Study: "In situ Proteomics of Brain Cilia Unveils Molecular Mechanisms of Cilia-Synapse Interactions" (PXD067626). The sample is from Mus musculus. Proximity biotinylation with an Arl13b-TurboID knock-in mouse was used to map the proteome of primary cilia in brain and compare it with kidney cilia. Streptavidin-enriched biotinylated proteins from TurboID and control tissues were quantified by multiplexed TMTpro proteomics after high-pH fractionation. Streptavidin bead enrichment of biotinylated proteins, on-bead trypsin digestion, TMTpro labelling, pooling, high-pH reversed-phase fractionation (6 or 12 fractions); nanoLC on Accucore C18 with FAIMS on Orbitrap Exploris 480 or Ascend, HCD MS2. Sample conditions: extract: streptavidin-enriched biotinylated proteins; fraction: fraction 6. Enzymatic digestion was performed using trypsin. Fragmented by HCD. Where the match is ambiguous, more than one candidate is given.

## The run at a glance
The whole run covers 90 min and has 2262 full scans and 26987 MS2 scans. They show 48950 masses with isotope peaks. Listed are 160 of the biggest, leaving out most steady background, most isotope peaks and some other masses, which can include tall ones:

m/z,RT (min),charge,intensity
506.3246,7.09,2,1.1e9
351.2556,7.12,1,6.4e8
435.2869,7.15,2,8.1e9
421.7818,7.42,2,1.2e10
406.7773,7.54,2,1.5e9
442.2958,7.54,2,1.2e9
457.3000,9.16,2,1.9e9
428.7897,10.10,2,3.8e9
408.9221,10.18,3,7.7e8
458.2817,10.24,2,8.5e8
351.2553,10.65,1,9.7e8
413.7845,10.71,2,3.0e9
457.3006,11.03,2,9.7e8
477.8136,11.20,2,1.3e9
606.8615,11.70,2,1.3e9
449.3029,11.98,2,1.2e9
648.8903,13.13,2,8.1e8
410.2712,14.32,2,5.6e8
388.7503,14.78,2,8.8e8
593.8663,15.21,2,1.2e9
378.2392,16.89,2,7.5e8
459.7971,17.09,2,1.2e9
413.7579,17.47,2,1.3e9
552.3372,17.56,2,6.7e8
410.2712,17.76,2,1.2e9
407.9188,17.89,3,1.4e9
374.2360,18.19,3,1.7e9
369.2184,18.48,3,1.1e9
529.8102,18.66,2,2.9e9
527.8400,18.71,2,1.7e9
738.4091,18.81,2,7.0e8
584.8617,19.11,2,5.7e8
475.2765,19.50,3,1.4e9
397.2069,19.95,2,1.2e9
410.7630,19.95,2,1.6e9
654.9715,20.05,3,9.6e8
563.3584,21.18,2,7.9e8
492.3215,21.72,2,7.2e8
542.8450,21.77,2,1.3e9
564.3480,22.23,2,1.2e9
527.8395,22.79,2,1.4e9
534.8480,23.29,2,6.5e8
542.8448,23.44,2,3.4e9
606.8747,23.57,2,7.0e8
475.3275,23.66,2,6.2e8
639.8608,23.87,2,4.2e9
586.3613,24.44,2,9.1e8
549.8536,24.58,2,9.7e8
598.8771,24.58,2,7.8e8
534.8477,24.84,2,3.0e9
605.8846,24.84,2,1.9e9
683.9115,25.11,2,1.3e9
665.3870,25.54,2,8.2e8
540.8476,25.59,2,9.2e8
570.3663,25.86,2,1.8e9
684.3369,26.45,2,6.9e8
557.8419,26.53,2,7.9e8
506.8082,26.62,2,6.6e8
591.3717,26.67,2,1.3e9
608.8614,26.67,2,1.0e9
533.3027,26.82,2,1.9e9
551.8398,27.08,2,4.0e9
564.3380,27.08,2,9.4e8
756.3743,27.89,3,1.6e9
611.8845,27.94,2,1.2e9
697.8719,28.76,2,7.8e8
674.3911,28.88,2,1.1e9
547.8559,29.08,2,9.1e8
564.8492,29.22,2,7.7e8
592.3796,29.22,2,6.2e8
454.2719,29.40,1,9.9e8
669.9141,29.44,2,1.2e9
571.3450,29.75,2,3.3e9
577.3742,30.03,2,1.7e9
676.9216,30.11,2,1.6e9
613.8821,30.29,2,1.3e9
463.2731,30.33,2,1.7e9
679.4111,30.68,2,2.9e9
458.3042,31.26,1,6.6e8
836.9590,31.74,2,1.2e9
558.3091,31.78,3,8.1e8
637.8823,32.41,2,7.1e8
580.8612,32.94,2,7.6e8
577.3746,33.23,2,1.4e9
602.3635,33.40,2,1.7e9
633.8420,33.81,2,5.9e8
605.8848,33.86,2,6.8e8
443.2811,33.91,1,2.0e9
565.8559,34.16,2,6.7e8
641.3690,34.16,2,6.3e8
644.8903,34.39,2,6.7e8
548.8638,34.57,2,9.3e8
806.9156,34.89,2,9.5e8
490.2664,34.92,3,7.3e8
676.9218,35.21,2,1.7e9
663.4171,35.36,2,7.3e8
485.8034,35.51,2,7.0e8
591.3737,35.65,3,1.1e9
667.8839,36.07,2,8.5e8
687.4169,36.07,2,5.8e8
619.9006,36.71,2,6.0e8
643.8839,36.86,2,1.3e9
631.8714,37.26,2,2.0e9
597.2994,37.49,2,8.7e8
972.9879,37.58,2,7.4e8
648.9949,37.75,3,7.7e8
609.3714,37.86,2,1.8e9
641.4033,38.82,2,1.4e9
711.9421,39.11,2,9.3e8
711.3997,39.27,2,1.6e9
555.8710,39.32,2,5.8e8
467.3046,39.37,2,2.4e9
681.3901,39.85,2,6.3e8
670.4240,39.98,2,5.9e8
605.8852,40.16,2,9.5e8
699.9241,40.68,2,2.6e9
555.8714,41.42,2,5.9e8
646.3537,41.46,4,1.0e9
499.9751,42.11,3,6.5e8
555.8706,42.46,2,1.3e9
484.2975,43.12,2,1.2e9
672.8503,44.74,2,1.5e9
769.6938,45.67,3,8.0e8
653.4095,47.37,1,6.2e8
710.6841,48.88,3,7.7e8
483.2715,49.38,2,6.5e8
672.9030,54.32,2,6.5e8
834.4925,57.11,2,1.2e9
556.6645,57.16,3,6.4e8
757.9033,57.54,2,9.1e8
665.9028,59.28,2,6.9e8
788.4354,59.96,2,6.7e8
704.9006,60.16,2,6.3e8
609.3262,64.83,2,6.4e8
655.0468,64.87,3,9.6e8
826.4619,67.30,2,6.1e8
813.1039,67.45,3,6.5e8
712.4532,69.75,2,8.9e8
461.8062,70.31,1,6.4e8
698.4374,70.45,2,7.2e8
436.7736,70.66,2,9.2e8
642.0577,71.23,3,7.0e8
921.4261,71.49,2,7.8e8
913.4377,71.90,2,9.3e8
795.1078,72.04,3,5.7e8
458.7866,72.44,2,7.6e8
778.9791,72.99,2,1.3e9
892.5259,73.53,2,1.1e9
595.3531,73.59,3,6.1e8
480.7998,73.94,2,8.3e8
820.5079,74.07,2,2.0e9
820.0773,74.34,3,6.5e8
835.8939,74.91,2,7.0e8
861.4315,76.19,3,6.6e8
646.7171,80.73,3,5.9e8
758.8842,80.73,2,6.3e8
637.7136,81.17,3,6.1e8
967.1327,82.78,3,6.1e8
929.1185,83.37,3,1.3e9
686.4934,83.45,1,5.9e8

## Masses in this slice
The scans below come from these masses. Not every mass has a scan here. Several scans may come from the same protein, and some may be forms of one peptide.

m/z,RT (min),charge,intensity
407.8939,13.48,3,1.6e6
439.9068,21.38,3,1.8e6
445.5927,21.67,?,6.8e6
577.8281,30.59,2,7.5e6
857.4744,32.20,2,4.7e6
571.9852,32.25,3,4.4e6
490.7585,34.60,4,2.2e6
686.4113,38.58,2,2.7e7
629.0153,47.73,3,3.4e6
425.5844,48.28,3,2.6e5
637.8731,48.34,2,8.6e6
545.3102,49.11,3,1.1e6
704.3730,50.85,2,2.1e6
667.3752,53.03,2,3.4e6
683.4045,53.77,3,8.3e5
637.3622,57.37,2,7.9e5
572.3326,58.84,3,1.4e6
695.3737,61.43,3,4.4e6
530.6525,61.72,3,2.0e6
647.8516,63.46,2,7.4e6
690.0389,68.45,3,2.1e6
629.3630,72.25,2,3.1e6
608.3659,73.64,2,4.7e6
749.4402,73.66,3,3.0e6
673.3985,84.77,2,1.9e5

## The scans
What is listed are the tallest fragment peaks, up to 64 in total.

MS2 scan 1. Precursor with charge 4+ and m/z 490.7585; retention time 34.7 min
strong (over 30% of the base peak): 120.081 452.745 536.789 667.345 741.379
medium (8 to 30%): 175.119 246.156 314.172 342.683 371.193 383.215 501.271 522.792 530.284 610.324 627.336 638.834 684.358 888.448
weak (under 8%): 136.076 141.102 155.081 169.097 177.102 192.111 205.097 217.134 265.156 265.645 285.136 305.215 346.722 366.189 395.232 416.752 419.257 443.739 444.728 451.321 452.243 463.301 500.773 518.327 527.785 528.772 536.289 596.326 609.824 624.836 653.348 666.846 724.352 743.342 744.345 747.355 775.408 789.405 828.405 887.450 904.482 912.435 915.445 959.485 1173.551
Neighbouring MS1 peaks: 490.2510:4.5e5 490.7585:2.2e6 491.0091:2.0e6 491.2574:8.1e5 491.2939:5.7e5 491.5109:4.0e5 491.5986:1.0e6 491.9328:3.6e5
What each peak is:
mz,ion
175.119,y1
246.156,y2
383.215,y3
192.111,y3++
530.284,y4
265.645,y4++
627.336,y5
314.172,y5++
684.358,y6
342.683,y6++
741.379,y7
371.193,y7++
888.448,y8
444.728,y8++
959.485,y9
528.772,y10++
419.257,b2
518.327,b3
395.232,b5++
904.482,b6
452.745,b6++
501.271,b7++
536.789,b8++
610.324,b9++
638.834,b10++
667.345,b11++
789.405,b13++
366.189,y3-NH3
724.352,y7-NH3
887.450,b6-NH3
443.739,b6-H2O++
527.785,b8-H2O++
141.102,internal-PA-CO
155.081,internal-GP
169.097,internal-PA
177.102,internal-FG-CO
205.097,internal-FG
285.136,internal-FH
120.081,Imm-F
305.215,tag ion
Putative peptide: [TMTpro]-GGVRDDPAFGGPFHAR [99%]
Protein: Mitochondrial outer membrane protein SLC25A46 (Slc25a46, Q9CQS4)

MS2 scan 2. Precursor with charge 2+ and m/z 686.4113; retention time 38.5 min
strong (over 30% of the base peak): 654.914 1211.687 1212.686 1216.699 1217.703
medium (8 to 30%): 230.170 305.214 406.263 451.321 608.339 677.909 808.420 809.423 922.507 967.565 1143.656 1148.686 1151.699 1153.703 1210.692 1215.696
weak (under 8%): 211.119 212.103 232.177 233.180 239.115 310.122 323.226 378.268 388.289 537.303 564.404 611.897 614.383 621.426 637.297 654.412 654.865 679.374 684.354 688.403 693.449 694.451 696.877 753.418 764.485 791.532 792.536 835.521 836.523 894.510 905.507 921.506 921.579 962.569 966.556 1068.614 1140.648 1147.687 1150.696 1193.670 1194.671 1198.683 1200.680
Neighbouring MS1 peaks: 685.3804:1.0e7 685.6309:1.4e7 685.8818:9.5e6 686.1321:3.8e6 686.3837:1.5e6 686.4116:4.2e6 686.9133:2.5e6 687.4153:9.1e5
What each peak is:
mz,ion
451.321,y1
564.404,y2
693.449,y3
764.485,y4
835.521,y5
966.556,y6
406.263,b1
537.303,b2
608.339,b3
679.374,b4
808.420,b5
921.506,b6
378.268,a1
305.214,tag ion
Putative peptide: [TMTpro]-TMAAEIK[TMTpro] [99%]
Protein: Ras-related protein Rab-1A (Rab1a, P62821) (or a close relative)

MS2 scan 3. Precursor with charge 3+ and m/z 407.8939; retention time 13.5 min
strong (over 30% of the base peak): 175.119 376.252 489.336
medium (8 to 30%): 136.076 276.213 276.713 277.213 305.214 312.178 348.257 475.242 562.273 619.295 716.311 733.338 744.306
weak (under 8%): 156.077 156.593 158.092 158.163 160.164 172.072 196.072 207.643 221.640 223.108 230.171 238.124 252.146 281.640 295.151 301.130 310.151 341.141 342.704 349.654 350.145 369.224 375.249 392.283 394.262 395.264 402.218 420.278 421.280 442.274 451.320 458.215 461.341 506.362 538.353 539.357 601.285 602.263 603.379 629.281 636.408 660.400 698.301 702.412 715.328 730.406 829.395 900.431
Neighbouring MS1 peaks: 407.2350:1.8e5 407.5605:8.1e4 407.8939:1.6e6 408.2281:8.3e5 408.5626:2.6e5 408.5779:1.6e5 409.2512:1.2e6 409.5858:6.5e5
What each peak is:
mz,ion
175.119,y1
312.178,y2
156.593,y2++
475.242,y3
238.124,y3++
562.273,y4
281.640,y4++
619.295,y5
310.151,y5++
733.338,y6
376.252,b1
489.336,b2
603.379,b3
660.400,b4
158.092,y1-NH3
295.151,y2-NH3
458.215,y3-NH3
601.285,y5-H2O
602.263,y5-NH3
715.328,y6-H2O
716.311,y6-NH3
829.395,y7-NH3
730.406,b5-NH3
348.257,a1
461.341,a2
402.218,precursor-NH3+++
172.072,internal-NG
301.130,internal-YH
136.076,Imm-Y
305.214,tag ion
Putative peptide: [TMTpro]-AINGSYHR [99%]
Protein: LETM1 domain-containing protein 1 (Letmd1, Q924L1)

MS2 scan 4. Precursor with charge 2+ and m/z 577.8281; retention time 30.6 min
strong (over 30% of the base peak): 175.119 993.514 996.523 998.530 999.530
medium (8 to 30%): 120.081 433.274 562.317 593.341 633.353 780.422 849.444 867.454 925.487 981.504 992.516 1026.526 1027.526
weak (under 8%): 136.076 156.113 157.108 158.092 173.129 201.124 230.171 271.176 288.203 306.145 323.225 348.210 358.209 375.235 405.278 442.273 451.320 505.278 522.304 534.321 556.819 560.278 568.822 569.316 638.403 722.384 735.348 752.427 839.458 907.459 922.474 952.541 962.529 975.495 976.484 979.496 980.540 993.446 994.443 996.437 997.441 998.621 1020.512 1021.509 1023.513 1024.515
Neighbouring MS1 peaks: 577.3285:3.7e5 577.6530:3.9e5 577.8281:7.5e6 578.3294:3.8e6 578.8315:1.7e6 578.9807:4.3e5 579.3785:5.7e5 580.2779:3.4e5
What each peak is:
mz,ion
175.119,y1
288.203,y2
375.235,y3
522.304,y4
593.341,y5
722.384,y6
433.274,b1
562.317,b2
633.353,b3
780.422,b4
867.454,b5
980.540,b6
157.108,y1-H2O
158.092,y1-NH3
271.176,y2-NH3
358.209,y3-NH3
505.278,y4-NH3
849.444,b5-H2O
962.529,b6-H2O
405.278,a1
534.321,a2
752.427,a4
839.458,a5
952.541,a6
568.822,precursor-H2O++
569.316,precursor-NH3++
306.145,internal-AFS
120.081,Imm-F
Putative peptide: [TMTpro]-QEAFSIR [99%]
Protein: Desmoplakin (Dsp, E9Q557)

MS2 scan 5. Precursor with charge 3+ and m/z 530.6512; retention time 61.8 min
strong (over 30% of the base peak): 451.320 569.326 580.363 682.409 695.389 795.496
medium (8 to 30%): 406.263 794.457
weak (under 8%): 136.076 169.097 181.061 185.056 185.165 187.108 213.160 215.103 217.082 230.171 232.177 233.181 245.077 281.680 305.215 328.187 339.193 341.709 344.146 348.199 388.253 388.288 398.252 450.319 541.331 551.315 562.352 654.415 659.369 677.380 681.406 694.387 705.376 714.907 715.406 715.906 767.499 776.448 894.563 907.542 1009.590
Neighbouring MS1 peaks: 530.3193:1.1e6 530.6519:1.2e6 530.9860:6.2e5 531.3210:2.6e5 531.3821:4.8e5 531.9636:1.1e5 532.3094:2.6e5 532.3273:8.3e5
What each peak is:
mz,ion
451.320,y1
580.363,y2
681.406,y3
1009.590,y6
682.409,b3
795.496,b4
562.352,y2-H2O
281.680,y2-H2O++
654.415,a3
767.499,a4
136.076,Imm-Y
305.215,tag ion
Putative peptide: [TMTpro]-YLTLNTEK[TMTpro] [95%]
Protein: Cholinesterase (Bche, Q03311)
Another precursor seems to contribute: [TMTpro]-TYLLVDEK[TMTpro] (3+), giving b2 569.326, y3 695.389, y4 794.457, b5 894.563, y5 907.542

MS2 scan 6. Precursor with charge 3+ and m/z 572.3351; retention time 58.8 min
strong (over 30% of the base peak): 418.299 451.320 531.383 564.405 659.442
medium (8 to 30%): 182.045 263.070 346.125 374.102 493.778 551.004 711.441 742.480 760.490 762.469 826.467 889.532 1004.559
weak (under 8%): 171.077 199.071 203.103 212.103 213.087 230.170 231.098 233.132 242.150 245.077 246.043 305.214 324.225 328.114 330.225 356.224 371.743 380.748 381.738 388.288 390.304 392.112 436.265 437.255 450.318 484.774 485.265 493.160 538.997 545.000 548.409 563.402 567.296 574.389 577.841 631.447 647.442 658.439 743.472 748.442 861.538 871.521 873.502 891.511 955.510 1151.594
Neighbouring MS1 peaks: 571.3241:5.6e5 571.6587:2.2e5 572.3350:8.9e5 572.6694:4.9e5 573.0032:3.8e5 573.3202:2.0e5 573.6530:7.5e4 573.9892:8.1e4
What each peak is:
mz,ion
451.320,y1
564.405,y2
711.441,y3
356.224,y3++
826.467,y4
955.510,y5
418.299,b1
531.383,b2
659.442,b3
760.490,b4
889.532,b5
1004.559,b6
1151.594,b7
647.442,y3-CH4SO
324.225,y3-CH4SO++
762.469,y4-CH4SO
891.511,y5-CH4SO
742.480,b4-H2O
871.521,b5-H2O
390.304,a1
631.447,a3
861.538,a5
551.004,precursor-CH4SO+++
203.103,internal-TE-CO
213.087,internal-TE-H2O
231.098,internal-TE
242.150,internal-LQ
245.077,internal-ED
263.070,internal-DM[Oxidation]
328.114,internal-TED-H2O
346.125,internal-TED
374.102,internal-EDM[Oxidation]-H2O
392.112,internal-EDM[Oxidation]
493.160,internal-TEDM[Oxidation]
305.214,tag ion
Putative peptide: [TMTpro]-ILQTEDM[Oxidation]LK[TMTpro] [99%]
Protein: Desmoplakin (Dsp, E9Q557)

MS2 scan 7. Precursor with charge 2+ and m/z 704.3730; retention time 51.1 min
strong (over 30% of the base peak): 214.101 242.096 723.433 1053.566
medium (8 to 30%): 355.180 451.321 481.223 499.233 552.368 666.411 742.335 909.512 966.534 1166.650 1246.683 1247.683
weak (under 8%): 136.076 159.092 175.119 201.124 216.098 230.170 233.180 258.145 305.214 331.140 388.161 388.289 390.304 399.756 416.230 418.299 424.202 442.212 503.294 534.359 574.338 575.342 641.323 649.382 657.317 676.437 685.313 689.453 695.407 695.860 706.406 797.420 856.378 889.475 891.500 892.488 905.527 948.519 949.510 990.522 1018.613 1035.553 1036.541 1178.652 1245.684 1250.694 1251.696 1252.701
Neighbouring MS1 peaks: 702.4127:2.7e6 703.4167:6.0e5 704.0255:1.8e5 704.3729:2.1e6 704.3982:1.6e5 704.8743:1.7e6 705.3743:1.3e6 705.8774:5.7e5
What each peak is: nothing assigned
Putative peptide: no peptide assigned

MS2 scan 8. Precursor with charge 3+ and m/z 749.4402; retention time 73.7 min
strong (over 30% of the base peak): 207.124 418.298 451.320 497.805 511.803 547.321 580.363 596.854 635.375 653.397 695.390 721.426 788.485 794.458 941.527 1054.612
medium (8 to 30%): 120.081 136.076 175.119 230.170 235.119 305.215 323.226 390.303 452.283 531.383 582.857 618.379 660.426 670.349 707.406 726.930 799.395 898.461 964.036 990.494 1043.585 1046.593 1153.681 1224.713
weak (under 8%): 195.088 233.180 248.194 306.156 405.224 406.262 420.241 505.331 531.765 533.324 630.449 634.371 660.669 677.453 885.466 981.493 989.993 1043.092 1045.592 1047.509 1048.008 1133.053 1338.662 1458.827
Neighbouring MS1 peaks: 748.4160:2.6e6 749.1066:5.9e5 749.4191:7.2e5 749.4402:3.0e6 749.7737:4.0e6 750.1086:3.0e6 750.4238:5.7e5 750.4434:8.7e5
What each peak is:
mz,ion
451.320,y1
580.363,y2
695.390,y3
794.458,y4
941.527,y5
1054.612,y6
1153.681,y7
1224.713,y8
1458.827,y10
418.298,b1
531.383,b2
660.426,b3
788.485,b4
511.803,b6++
547.321,b7++
596.854,b8++
653.397,b9++
726.930,b10++
390.303,a1
207.124,internal-PH-CO
235.119,internal-PH
306.156,internal-PHA
405.224,internal-PHAV
120.081,Imm-F
305.215,tag ion
Putative peptide: [TMTpro]-ILEQPHAVLFVDEK[TMTpro] [99%]
Protein: Ubiquitin carboxyl-terminal hydrolase CYLD (Cyld, Q80TQ2)

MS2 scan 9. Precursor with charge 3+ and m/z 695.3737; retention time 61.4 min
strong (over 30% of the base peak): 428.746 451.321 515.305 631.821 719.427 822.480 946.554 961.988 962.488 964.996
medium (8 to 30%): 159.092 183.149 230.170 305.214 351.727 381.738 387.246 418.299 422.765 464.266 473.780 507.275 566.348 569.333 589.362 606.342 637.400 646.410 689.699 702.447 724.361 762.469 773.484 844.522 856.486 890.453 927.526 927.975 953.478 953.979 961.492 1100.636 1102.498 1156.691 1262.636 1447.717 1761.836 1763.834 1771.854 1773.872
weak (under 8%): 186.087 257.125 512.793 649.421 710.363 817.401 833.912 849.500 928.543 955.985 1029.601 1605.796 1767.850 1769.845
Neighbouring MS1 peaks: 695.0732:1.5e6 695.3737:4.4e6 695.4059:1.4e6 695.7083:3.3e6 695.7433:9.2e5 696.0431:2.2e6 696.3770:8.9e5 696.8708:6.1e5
What each peak is:
mz,ion
451.321,y1
637.400,y2
822.480,y4
833.912,y10++
418.299,b1
1262.636,b7
631.821,b7++
1447.717,b9
724.361,b9++
817.401,b10++
689.699,precursor-NH3+++
159.092,Imm-W
305.214,tag ion
Putative peptide: [TMTpro]-LWREEEDGQWK[TMTpro] [90%]
Protein: Protein SEC13 homolog (Sec13, Q9D1M0)

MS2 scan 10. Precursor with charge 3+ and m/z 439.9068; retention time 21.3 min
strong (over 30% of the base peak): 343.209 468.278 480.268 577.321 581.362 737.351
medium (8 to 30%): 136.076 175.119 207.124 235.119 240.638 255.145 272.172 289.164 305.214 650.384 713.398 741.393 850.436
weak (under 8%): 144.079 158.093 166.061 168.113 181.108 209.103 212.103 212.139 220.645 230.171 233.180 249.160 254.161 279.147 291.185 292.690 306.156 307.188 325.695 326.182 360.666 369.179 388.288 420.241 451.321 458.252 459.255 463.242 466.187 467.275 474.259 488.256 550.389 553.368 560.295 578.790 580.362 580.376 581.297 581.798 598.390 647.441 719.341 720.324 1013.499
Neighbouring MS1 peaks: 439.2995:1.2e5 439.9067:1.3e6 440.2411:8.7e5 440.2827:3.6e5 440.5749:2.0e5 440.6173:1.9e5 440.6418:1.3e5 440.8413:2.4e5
What each peak is:
mz,ion
175.119,y1
272.172,y2
343.209,y3
480.268,y4
240.638,y4++
577.321,y5
289.164,y5++
737.351,y6
369.179,y6++
850.436,y7
468.278,b1
581.362,b2
741.393,b3
488.256,b5++
158.093,y1-NH3
254.161,y2-H2O
255.145,y2-NH3
326.182,y3-NH3
463.242,y4-NH3
560.295,y5-NH3
720.324,y6-NH3
360.666,y6-NH3++
553.368,a2
713.398,a3
181.108,internal-HA-CO
207.124,internal-PH-CO
209.103,internal-HA
235.119,internal-PH
306.156,internal-PHA
466.187,internal-C[Carbamidomethyl]PHA
136.076,Imm-Y
305.214,tag ion
Putative peptide: [TMTpro]-YIC[Carbamidomethyl]PHAPR [99%]
Protein: Acyl-protein thioesterase 2 (Lypla2, Q9WTL7)

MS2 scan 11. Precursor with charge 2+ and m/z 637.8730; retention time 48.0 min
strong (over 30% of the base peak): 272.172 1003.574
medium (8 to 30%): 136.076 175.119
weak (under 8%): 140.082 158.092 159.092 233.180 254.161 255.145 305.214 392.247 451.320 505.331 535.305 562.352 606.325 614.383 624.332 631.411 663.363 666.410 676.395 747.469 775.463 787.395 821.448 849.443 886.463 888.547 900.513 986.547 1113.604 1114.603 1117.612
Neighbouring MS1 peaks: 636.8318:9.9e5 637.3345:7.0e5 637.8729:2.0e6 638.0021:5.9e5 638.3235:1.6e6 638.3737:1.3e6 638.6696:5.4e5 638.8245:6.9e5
What each peak is:
mz,ion
175.119,y1
272.172,y2
392.247,b1
505.331,b2
562.352,b3
676.395,b4
775.463,b5
888.547,b6
1003.574,b7
158.092,y1-NH3
254.161,y2-H2O
255.145,y2-NH3
986.547,b7-NH3
747.469,a5
305.214,tag ion
Putative peptide: [TMTpro]-SLGNVLDPR [99%]
Protein: Valine--tRNA ligase, mitochondrial (Vars2, Q3U2A8)

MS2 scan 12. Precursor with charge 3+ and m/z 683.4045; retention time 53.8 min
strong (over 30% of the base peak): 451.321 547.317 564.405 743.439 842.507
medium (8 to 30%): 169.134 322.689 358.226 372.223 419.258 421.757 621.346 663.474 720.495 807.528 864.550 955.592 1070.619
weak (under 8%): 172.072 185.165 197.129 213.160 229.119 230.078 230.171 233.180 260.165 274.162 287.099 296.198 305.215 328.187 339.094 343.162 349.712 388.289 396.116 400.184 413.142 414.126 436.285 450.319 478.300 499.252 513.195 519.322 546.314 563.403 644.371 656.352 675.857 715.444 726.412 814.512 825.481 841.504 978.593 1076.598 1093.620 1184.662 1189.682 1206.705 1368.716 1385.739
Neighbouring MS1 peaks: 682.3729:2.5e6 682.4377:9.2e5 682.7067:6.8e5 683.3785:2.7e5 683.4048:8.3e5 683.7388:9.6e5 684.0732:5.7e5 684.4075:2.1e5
What each peak is:
mz,ion
451.321,y1
564.405,y2
663.474,y3
720.495,y4
807.528,y5
864.550,y6
978.593,y7
1093.620,y8
1206.705,y9
419.258,b1
547.317,b2
644.371,b3
743.439,b4
842.507,b5
955.592,b6
1070.619,b7
1184.662,b8
1385.739,b11
1076.598,y8-NH3
1189.682,y9-NH3
726.412,b4-NH3
825.481,b5-NH3
1368.716,b11-NH3
519.322,a2
715.444,a4
814.512,a5
169.134,internal-PV-CO
172.072,internal-NG
185.165,internal-VI-CO
197.129,internal-PV
213.160,internal-VI
229.119,internal-ID
230.078,internal-DN
287.099,internal-DNG
296.198,internal-PVV
328.187,internal-VID
343.162,internal-IDN
400.184,internal-IDNG
305.215,tag ion
Putative peptide: [TMTpro]-NQPVVIDNGSGVIK[TMTpro] [99%]
Protein: Beta-centractin (Actr1b, Q8R5C5) (or a close relative)

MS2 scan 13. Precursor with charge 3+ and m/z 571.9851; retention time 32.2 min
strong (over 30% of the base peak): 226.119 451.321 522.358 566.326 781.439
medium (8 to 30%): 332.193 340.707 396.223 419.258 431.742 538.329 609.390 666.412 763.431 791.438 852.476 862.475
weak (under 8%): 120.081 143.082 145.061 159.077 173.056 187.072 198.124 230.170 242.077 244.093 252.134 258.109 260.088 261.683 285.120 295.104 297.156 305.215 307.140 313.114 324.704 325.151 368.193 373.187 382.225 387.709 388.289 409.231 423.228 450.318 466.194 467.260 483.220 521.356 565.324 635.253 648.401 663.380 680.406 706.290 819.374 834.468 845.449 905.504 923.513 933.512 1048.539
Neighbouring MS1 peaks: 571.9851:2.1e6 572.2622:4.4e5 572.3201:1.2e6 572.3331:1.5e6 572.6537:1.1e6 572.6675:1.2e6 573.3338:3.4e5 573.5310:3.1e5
What each peak is:
mz,ion
451.321,y1
522.358,y2
261.683,y2++
609.390,y3
666.412,y4
781.439,y5
852.476,y6
923.513,y7
419.258,b1
566.326,b2
663.380,b3
791.438,b4
862.475,b5
933.512,b6
1048.539,b7
648.401,y4-H2O
324.704,y4-H2O++
763.431,y5-H2O
834.468,y6-H2O
905.504,y7-H2O
845.449,b5-NH3
538.329,a2
143.082,internal-AA
145.061,internal-GS
159.077,internal-SA
173.056,internal-N[Deamidated]G
187.072,internal-AN[Deamidated]
198.124,internal-PQ-CO
226.119,internal-PQ
242.077,internal-N[Deamidated]GS-H2O
244.093,internal-AN[Deamidated]G
258.109,internal-AAN[Deamidated]
260.088,internal-N[Deamidated]GS
297.156,internal-PQA
368.193,internal-PQAA
373.187,internal-FPQ
483.220,internal-PQAAN[Deamidated]
120.081,Imm-F
305.215,tag ion
Putative peptide: [TMTpro]-NFPQAAN[Deamidated]GSAK[TMTpro] [99%]
Protein: Acyl-protein thioesterase 2 (Lypla2, Q9WTL7)

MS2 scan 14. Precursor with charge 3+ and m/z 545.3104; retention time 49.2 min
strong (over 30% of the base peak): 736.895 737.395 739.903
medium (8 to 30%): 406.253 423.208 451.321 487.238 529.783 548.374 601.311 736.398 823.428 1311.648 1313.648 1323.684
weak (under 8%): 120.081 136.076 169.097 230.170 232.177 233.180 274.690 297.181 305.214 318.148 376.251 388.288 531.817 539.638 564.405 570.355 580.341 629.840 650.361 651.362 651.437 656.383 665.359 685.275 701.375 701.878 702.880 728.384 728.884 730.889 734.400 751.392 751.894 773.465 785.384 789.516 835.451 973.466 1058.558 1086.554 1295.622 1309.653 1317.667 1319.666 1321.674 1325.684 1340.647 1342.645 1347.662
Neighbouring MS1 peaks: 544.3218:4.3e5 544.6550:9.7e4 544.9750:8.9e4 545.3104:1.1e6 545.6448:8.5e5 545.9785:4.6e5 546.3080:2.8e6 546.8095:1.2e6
What each peak is:
mz,ion
451.321,y1
548.374,y2
274.690,y2++
789.516,y4
629.840,y9++
376.251,b1
580.341,b3
973.466,b7
1086.554,b8
1058.558,a8
539.638,precursor-NH3+++
120.081,Imm-F
305.214,tag ion
Putative peptide: [TMTpro]-AGFAGDQIPK[TMTpro] plus a sodium ion in place of a proton (+21.982 Da), site not determined [40%]
Protein: Beta-centractin (Actr1b, Q8R5C5) (or a close relative), if the peptide is right

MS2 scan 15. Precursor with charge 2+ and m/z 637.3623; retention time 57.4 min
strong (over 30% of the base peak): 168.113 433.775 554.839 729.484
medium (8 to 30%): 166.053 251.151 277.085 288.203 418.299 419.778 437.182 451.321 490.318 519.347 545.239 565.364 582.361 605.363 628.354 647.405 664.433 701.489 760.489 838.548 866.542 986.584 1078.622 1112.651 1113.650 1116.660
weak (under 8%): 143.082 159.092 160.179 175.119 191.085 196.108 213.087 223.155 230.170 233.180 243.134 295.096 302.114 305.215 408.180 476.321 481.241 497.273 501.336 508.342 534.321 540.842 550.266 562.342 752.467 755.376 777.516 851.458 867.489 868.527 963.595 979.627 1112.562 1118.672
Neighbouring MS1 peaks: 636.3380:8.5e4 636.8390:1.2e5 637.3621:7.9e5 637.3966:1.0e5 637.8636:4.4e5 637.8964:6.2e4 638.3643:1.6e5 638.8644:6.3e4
What each peak is:
mz,ion
166.053,y1
295.096,y2
408.180,y3
545.239,y4
755.376,y6
418.299,b1
519.347,b2
729.484,b4
866.542,b5
433.775,b5++
979.627,b6
490.318,b6++
554.839,b7++
277.085,y2-H2O
481.241,y4-CH4SO
501.336,b2-H2O
701.489,a4
838.548,a5
605.363,precursor-CH4SO++
628.354,precursor-H2O++
223.155,internal-LH-CO
243.134,internal-LE
251.151,internal-LH
305.215,tag ion
Putative peptide: [TMTpro]-LTPLHLEM[Oxidation] [99%]
Protein: Cell cycle and apoptosis regulator protein 2 (Ccar2, Q8VDP4)

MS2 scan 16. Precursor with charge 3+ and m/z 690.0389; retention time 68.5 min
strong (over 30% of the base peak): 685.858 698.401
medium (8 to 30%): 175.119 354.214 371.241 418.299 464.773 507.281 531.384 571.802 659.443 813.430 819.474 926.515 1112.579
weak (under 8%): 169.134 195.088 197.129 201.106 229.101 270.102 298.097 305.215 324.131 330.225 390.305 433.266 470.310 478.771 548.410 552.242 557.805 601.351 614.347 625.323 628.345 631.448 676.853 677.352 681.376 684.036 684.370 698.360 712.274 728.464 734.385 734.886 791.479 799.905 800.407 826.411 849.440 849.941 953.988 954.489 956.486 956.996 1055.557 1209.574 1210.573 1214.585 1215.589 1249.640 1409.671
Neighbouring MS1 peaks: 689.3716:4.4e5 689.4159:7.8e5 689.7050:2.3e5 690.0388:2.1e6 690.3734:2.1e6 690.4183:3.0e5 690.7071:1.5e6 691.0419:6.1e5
What each peak is:
mz,ion
175.119,y1
371.241,y3
470.310,y4
601.351,y5
698.401,y6
813.430,y7
926.515,y8
1055.557,y9
1112.579,y10
1249.640,y11
625.323,y11++
1409.671,y12
418.299,b1
531.384,b2
659.443,b3
819.474,b4
478.771,b5++
507.281,b6++
571.802,b7++
628.345,b8++
685.858,b9++
734.385,b10++
799.905,b11++
849.440,b12++
354.214,y3-NH3
681.376,y6-NH3
676.853,b9-H2O++
390.305,a1
631.448,a3
791.479,a4
684.036,precursor-H2O+++
684.370,precursor-NH3+++
169.134,internal-VP-CO
195.088,internal-HG
197.129,internal-VP
201.106,internal-PM-CO
229.101,internal-PM
270.102,internal-C[Carbamidomethyl]H-CO
298.097,internal-C[Carbamidomethyl]H
324.131,internal-HGE
305.215,tag ion
677.352,b9-H2O++ iso1
734.886,b10++ iso1
800.407,b11++ iso1
849.941,b12++ iso1
Putative peptide: [TMTpro]-ILQC[Carbamidomethyl]HGELDPMVPVR [99%]
Protein: Acyl-protein thioesterase 2 (Lypla2, Q9WTL7)

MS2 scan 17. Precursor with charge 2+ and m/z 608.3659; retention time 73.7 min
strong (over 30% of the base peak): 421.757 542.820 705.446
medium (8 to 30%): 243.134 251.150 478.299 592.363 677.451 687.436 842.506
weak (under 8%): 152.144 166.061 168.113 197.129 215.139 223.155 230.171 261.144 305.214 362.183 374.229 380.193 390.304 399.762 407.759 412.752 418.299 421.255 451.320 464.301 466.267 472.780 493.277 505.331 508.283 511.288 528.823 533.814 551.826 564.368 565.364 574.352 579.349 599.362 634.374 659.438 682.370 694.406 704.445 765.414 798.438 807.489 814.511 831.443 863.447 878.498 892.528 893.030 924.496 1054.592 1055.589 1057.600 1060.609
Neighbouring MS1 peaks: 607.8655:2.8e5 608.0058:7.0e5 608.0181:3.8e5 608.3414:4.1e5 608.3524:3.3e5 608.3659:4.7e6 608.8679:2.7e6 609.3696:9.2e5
What each peak is:
mz,ion
261.144,y2
374.229,y3
511.288,y4
798.438,y7
418.299,b1
505.331,b2
592.363,b3
705.446,b4
842.506,b5
421.757,b5++
478.299,b6++
542.820,b7++
243.134,y2-H2O
493.277,y4-H2O
574.352,b3-H2O
687.436,b4-H2O
412.752,b5-H2O++
533.814,b7-H2O++
390.304,a1
564.368,a3
677.451,a4
814.511,a5
599.362,precursor-H2O++
223.155,internal-LH-CO
251.150,internal-LH
362.183,internal-HLE-H2O
380.193,internal-HLE
305.214,tag ion
Putative peptide: [TMTpro]-ISSLHLEL [99%]
Protein: Valine--tRNA ligase, mitochondrial (Vars2, Q3U2A8)

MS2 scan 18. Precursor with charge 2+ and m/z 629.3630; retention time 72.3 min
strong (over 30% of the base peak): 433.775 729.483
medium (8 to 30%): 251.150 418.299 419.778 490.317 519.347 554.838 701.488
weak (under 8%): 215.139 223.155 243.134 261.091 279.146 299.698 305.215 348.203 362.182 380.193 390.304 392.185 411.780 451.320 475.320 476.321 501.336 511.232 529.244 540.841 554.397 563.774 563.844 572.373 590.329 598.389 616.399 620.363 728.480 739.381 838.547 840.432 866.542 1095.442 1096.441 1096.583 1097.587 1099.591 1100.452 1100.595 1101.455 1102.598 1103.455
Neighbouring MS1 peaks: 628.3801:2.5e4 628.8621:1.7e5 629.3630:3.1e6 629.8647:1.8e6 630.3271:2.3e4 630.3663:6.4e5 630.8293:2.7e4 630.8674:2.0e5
Against scan 15, this peptide measures about 16.00 Da lighter. Recurring here: that scan's b1, b2, b4, b5, b5++, b6++ and b7++. Shifted by that mass: scan 15's y3 to 392.185, y4 to 529.244, y6 to 739.381.
What each peak is:
mz,ion
392.185,y3
529.244,y4
739.381,y6
840.432,y7
418.299,b1
519.347,b2
616.399,b3
729.483,b4
866.542,b5
433.775,b5++
490.317,b6++
554.838,b7++
261.091,y2-H2O
511.232,y4-H2O
501.336,b2-H2O
598.389,b3-H2O
390.304,a1
701.488,a4
838.547,a5
620.363,precursor-H2O++
215.139,internal-LE-CO
223.155,internal-LH-CO
243.134,internal-LE
251.150,internal-LH
348.203,internal-PLH
362.182,internal-HLE-H2O
380.193,internal-HLE
590.329,internal-PLHLE
305.215,tag ion
Putative peptide: [TMTpro]-LTPLHLEM [99%]
Protein: Cell cycle and apoptosis regulator protein 2 (Ccar2, Q8VDP4)

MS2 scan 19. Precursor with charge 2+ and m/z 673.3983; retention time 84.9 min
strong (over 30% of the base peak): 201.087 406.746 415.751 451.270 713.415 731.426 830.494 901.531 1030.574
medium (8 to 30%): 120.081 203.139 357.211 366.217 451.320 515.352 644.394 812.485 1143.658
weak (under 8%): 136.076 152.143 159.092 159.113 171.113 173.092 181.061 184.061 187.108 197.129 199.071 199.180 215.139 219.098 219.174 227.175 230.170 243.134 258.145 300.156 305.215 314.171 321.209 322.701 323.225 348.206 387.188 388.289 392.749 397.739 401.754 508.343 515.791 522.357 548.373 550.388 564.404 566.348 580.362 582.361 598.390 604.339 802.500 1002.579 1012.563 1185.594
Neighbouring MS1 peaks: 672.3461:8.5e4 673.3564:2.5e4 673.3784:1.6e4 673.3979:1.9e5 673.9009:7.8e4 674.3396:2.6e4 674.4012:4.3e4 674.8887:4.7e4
What each peak is: nothing assigned
Putative peptide: no peptide assigned

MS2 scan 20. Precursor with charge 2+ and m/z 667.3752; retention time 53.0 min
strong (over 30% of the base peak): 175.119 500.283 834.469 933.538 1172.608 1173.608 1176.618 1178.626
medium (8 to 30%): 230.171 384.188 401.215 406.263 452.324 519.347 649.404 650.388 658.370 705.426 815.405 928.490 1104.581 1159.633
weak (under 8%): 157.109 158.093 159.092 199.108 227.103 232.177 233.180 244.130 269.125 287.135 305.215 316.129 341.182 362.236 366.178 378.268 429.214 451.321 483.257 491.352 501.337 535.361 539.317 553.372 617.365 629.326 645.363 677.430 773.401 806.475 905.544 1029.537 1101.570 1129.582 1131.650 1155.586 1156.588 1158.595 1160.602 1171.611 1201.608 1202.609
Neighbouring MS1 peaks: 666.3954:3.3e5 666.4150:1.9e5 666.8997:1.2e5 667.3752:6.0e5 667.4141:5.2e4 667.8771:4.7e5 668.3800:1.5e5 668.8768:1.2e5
What each peak is:
mz,ion
175.119,y1
401.215,y3
500.283,y4
629.326,y5
815.405,y6
928.490,y7
406.263,b1
519.347,b2
705.426,b3
834.469,b4
933.538,b5
1159.633,b7
157.109,y1-H2O
158.093,y1-NH3
287.135,y2-NH3
384.188,y3-NH3
483.257,y4-NH3
501.337,b2-H2O
378.268,a1
491.352,a2
677.430,a3
806.475,a4
905.544,a5
658.370,precursor-H2O++
199.108,internal-PE-CO
227.103,internal-PE
316.129,internal-WE
429.214,internal-IWE
159.092,Imm-W
305.215,tag ion
Putative peptide: [TMTpro]-TIWEVPER [99%]
Protein: Mitogen-activated protein kinase 14 (Mapk14, P47811)

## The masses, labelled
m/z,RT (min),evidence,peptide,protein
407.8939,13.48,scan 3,[TMTpro]-AINGSYHR,Letmd1
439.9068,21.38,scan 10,[TMTpro]-YIC[Carbamidomethyl]PHAPR,Lypla2
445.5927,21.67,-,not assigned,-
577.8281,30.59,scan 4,[TMTpro]-QEAFSIR,Dsp
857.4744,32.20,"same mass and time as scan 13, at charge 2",[TMTpro]-NFPQAAN[Deamidated]GSAK[TMTpro],Lypla2
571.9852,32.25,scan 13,[TMTpro]-NFPQAAN[Deamidated]GSAK[TMTpro],Lypla2
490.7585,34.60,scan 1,[TMTpro]-GGVRDDPAFGGPFHAR,Slc25a46
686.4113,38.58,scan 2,[TMTpro]-TMAAEIK[TMTpro],Rab1a (or a close relative)
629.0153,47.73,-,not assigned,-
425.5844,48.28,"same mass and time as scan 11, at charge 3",[TMTpro]-SLGNVLDPR,Vars2
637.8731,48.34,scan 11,[TMTpro]-SLGNVLDPR,Vars2
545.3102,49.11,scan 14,[TMTpro]-AGFAGDQIPK[TMTpro] with a sodium ion in place of a proton (+21.982 Da); the site is not settled (only a guess),"Actr1b (or a close relative), if the peptide is right"
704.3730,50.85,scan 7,not assigned,-
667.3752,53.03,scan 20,[TMTpro]-TIWEVPER,Mapk14
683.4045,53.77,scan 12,[TMTpro]-NQPVVIDNGSGVIK[TMTpro],Actr1b (or a close relative)
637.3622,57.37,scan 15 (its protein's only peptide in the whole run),[TMTpro]-LTPLHLEM[Oxidation],Ccar2 (rests on one peptide)
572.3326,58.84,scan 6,[TMTpro]-ILQTEDM[Oxidation]LK[TMTpro],Dsp
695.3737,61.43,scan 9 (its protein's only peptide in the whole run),[TMTpro]-LWREEEDGQWK[TMTpro],Sec13 (rests on one peptide)
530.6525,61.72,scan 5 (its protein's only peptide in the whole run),[TMTpro]-YLTLNTEK[TMTpro],Bche (rests on one peptide)
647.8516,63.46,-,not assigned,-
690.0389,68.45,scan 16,[TMTpro]-ILQC[Carbamidomethyl]HGELDPMVPVR,Lypla2
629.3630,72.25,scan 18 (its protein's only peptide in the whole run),[TMTpro]-LTPLHLEM,Ccar2 (rests on one peptide)
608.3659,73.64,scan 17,[TMTpro]-ISSLHLEL,Vars2
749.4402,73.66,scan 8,[TMTpro]-ILEQPHAVLFVDEK[TMTpro],Cyld
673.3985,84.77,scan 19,not assigned,-

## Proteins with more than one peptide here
- Scans 4 and 6: 2 peptides of Desmoplakin (Dsp, E9Q557). These scans cover residues 321-327 and 789-797 of its 2883 residues.
- Scans 10, 13 and 16: 3 peptides of Acyl-protein thioesterase 2 (Lypla2, Q9WTL7). These scans cover residues 54-61, 154-164 and 168-182 of its 231 residues.
- Scans 11 and 17: 2 peptides of Valine--tRNA ligase, mitochondrial (Vars2, Q3U2A8). These scans cover residues 663-671 and 1030-1037 of its 1060 residues.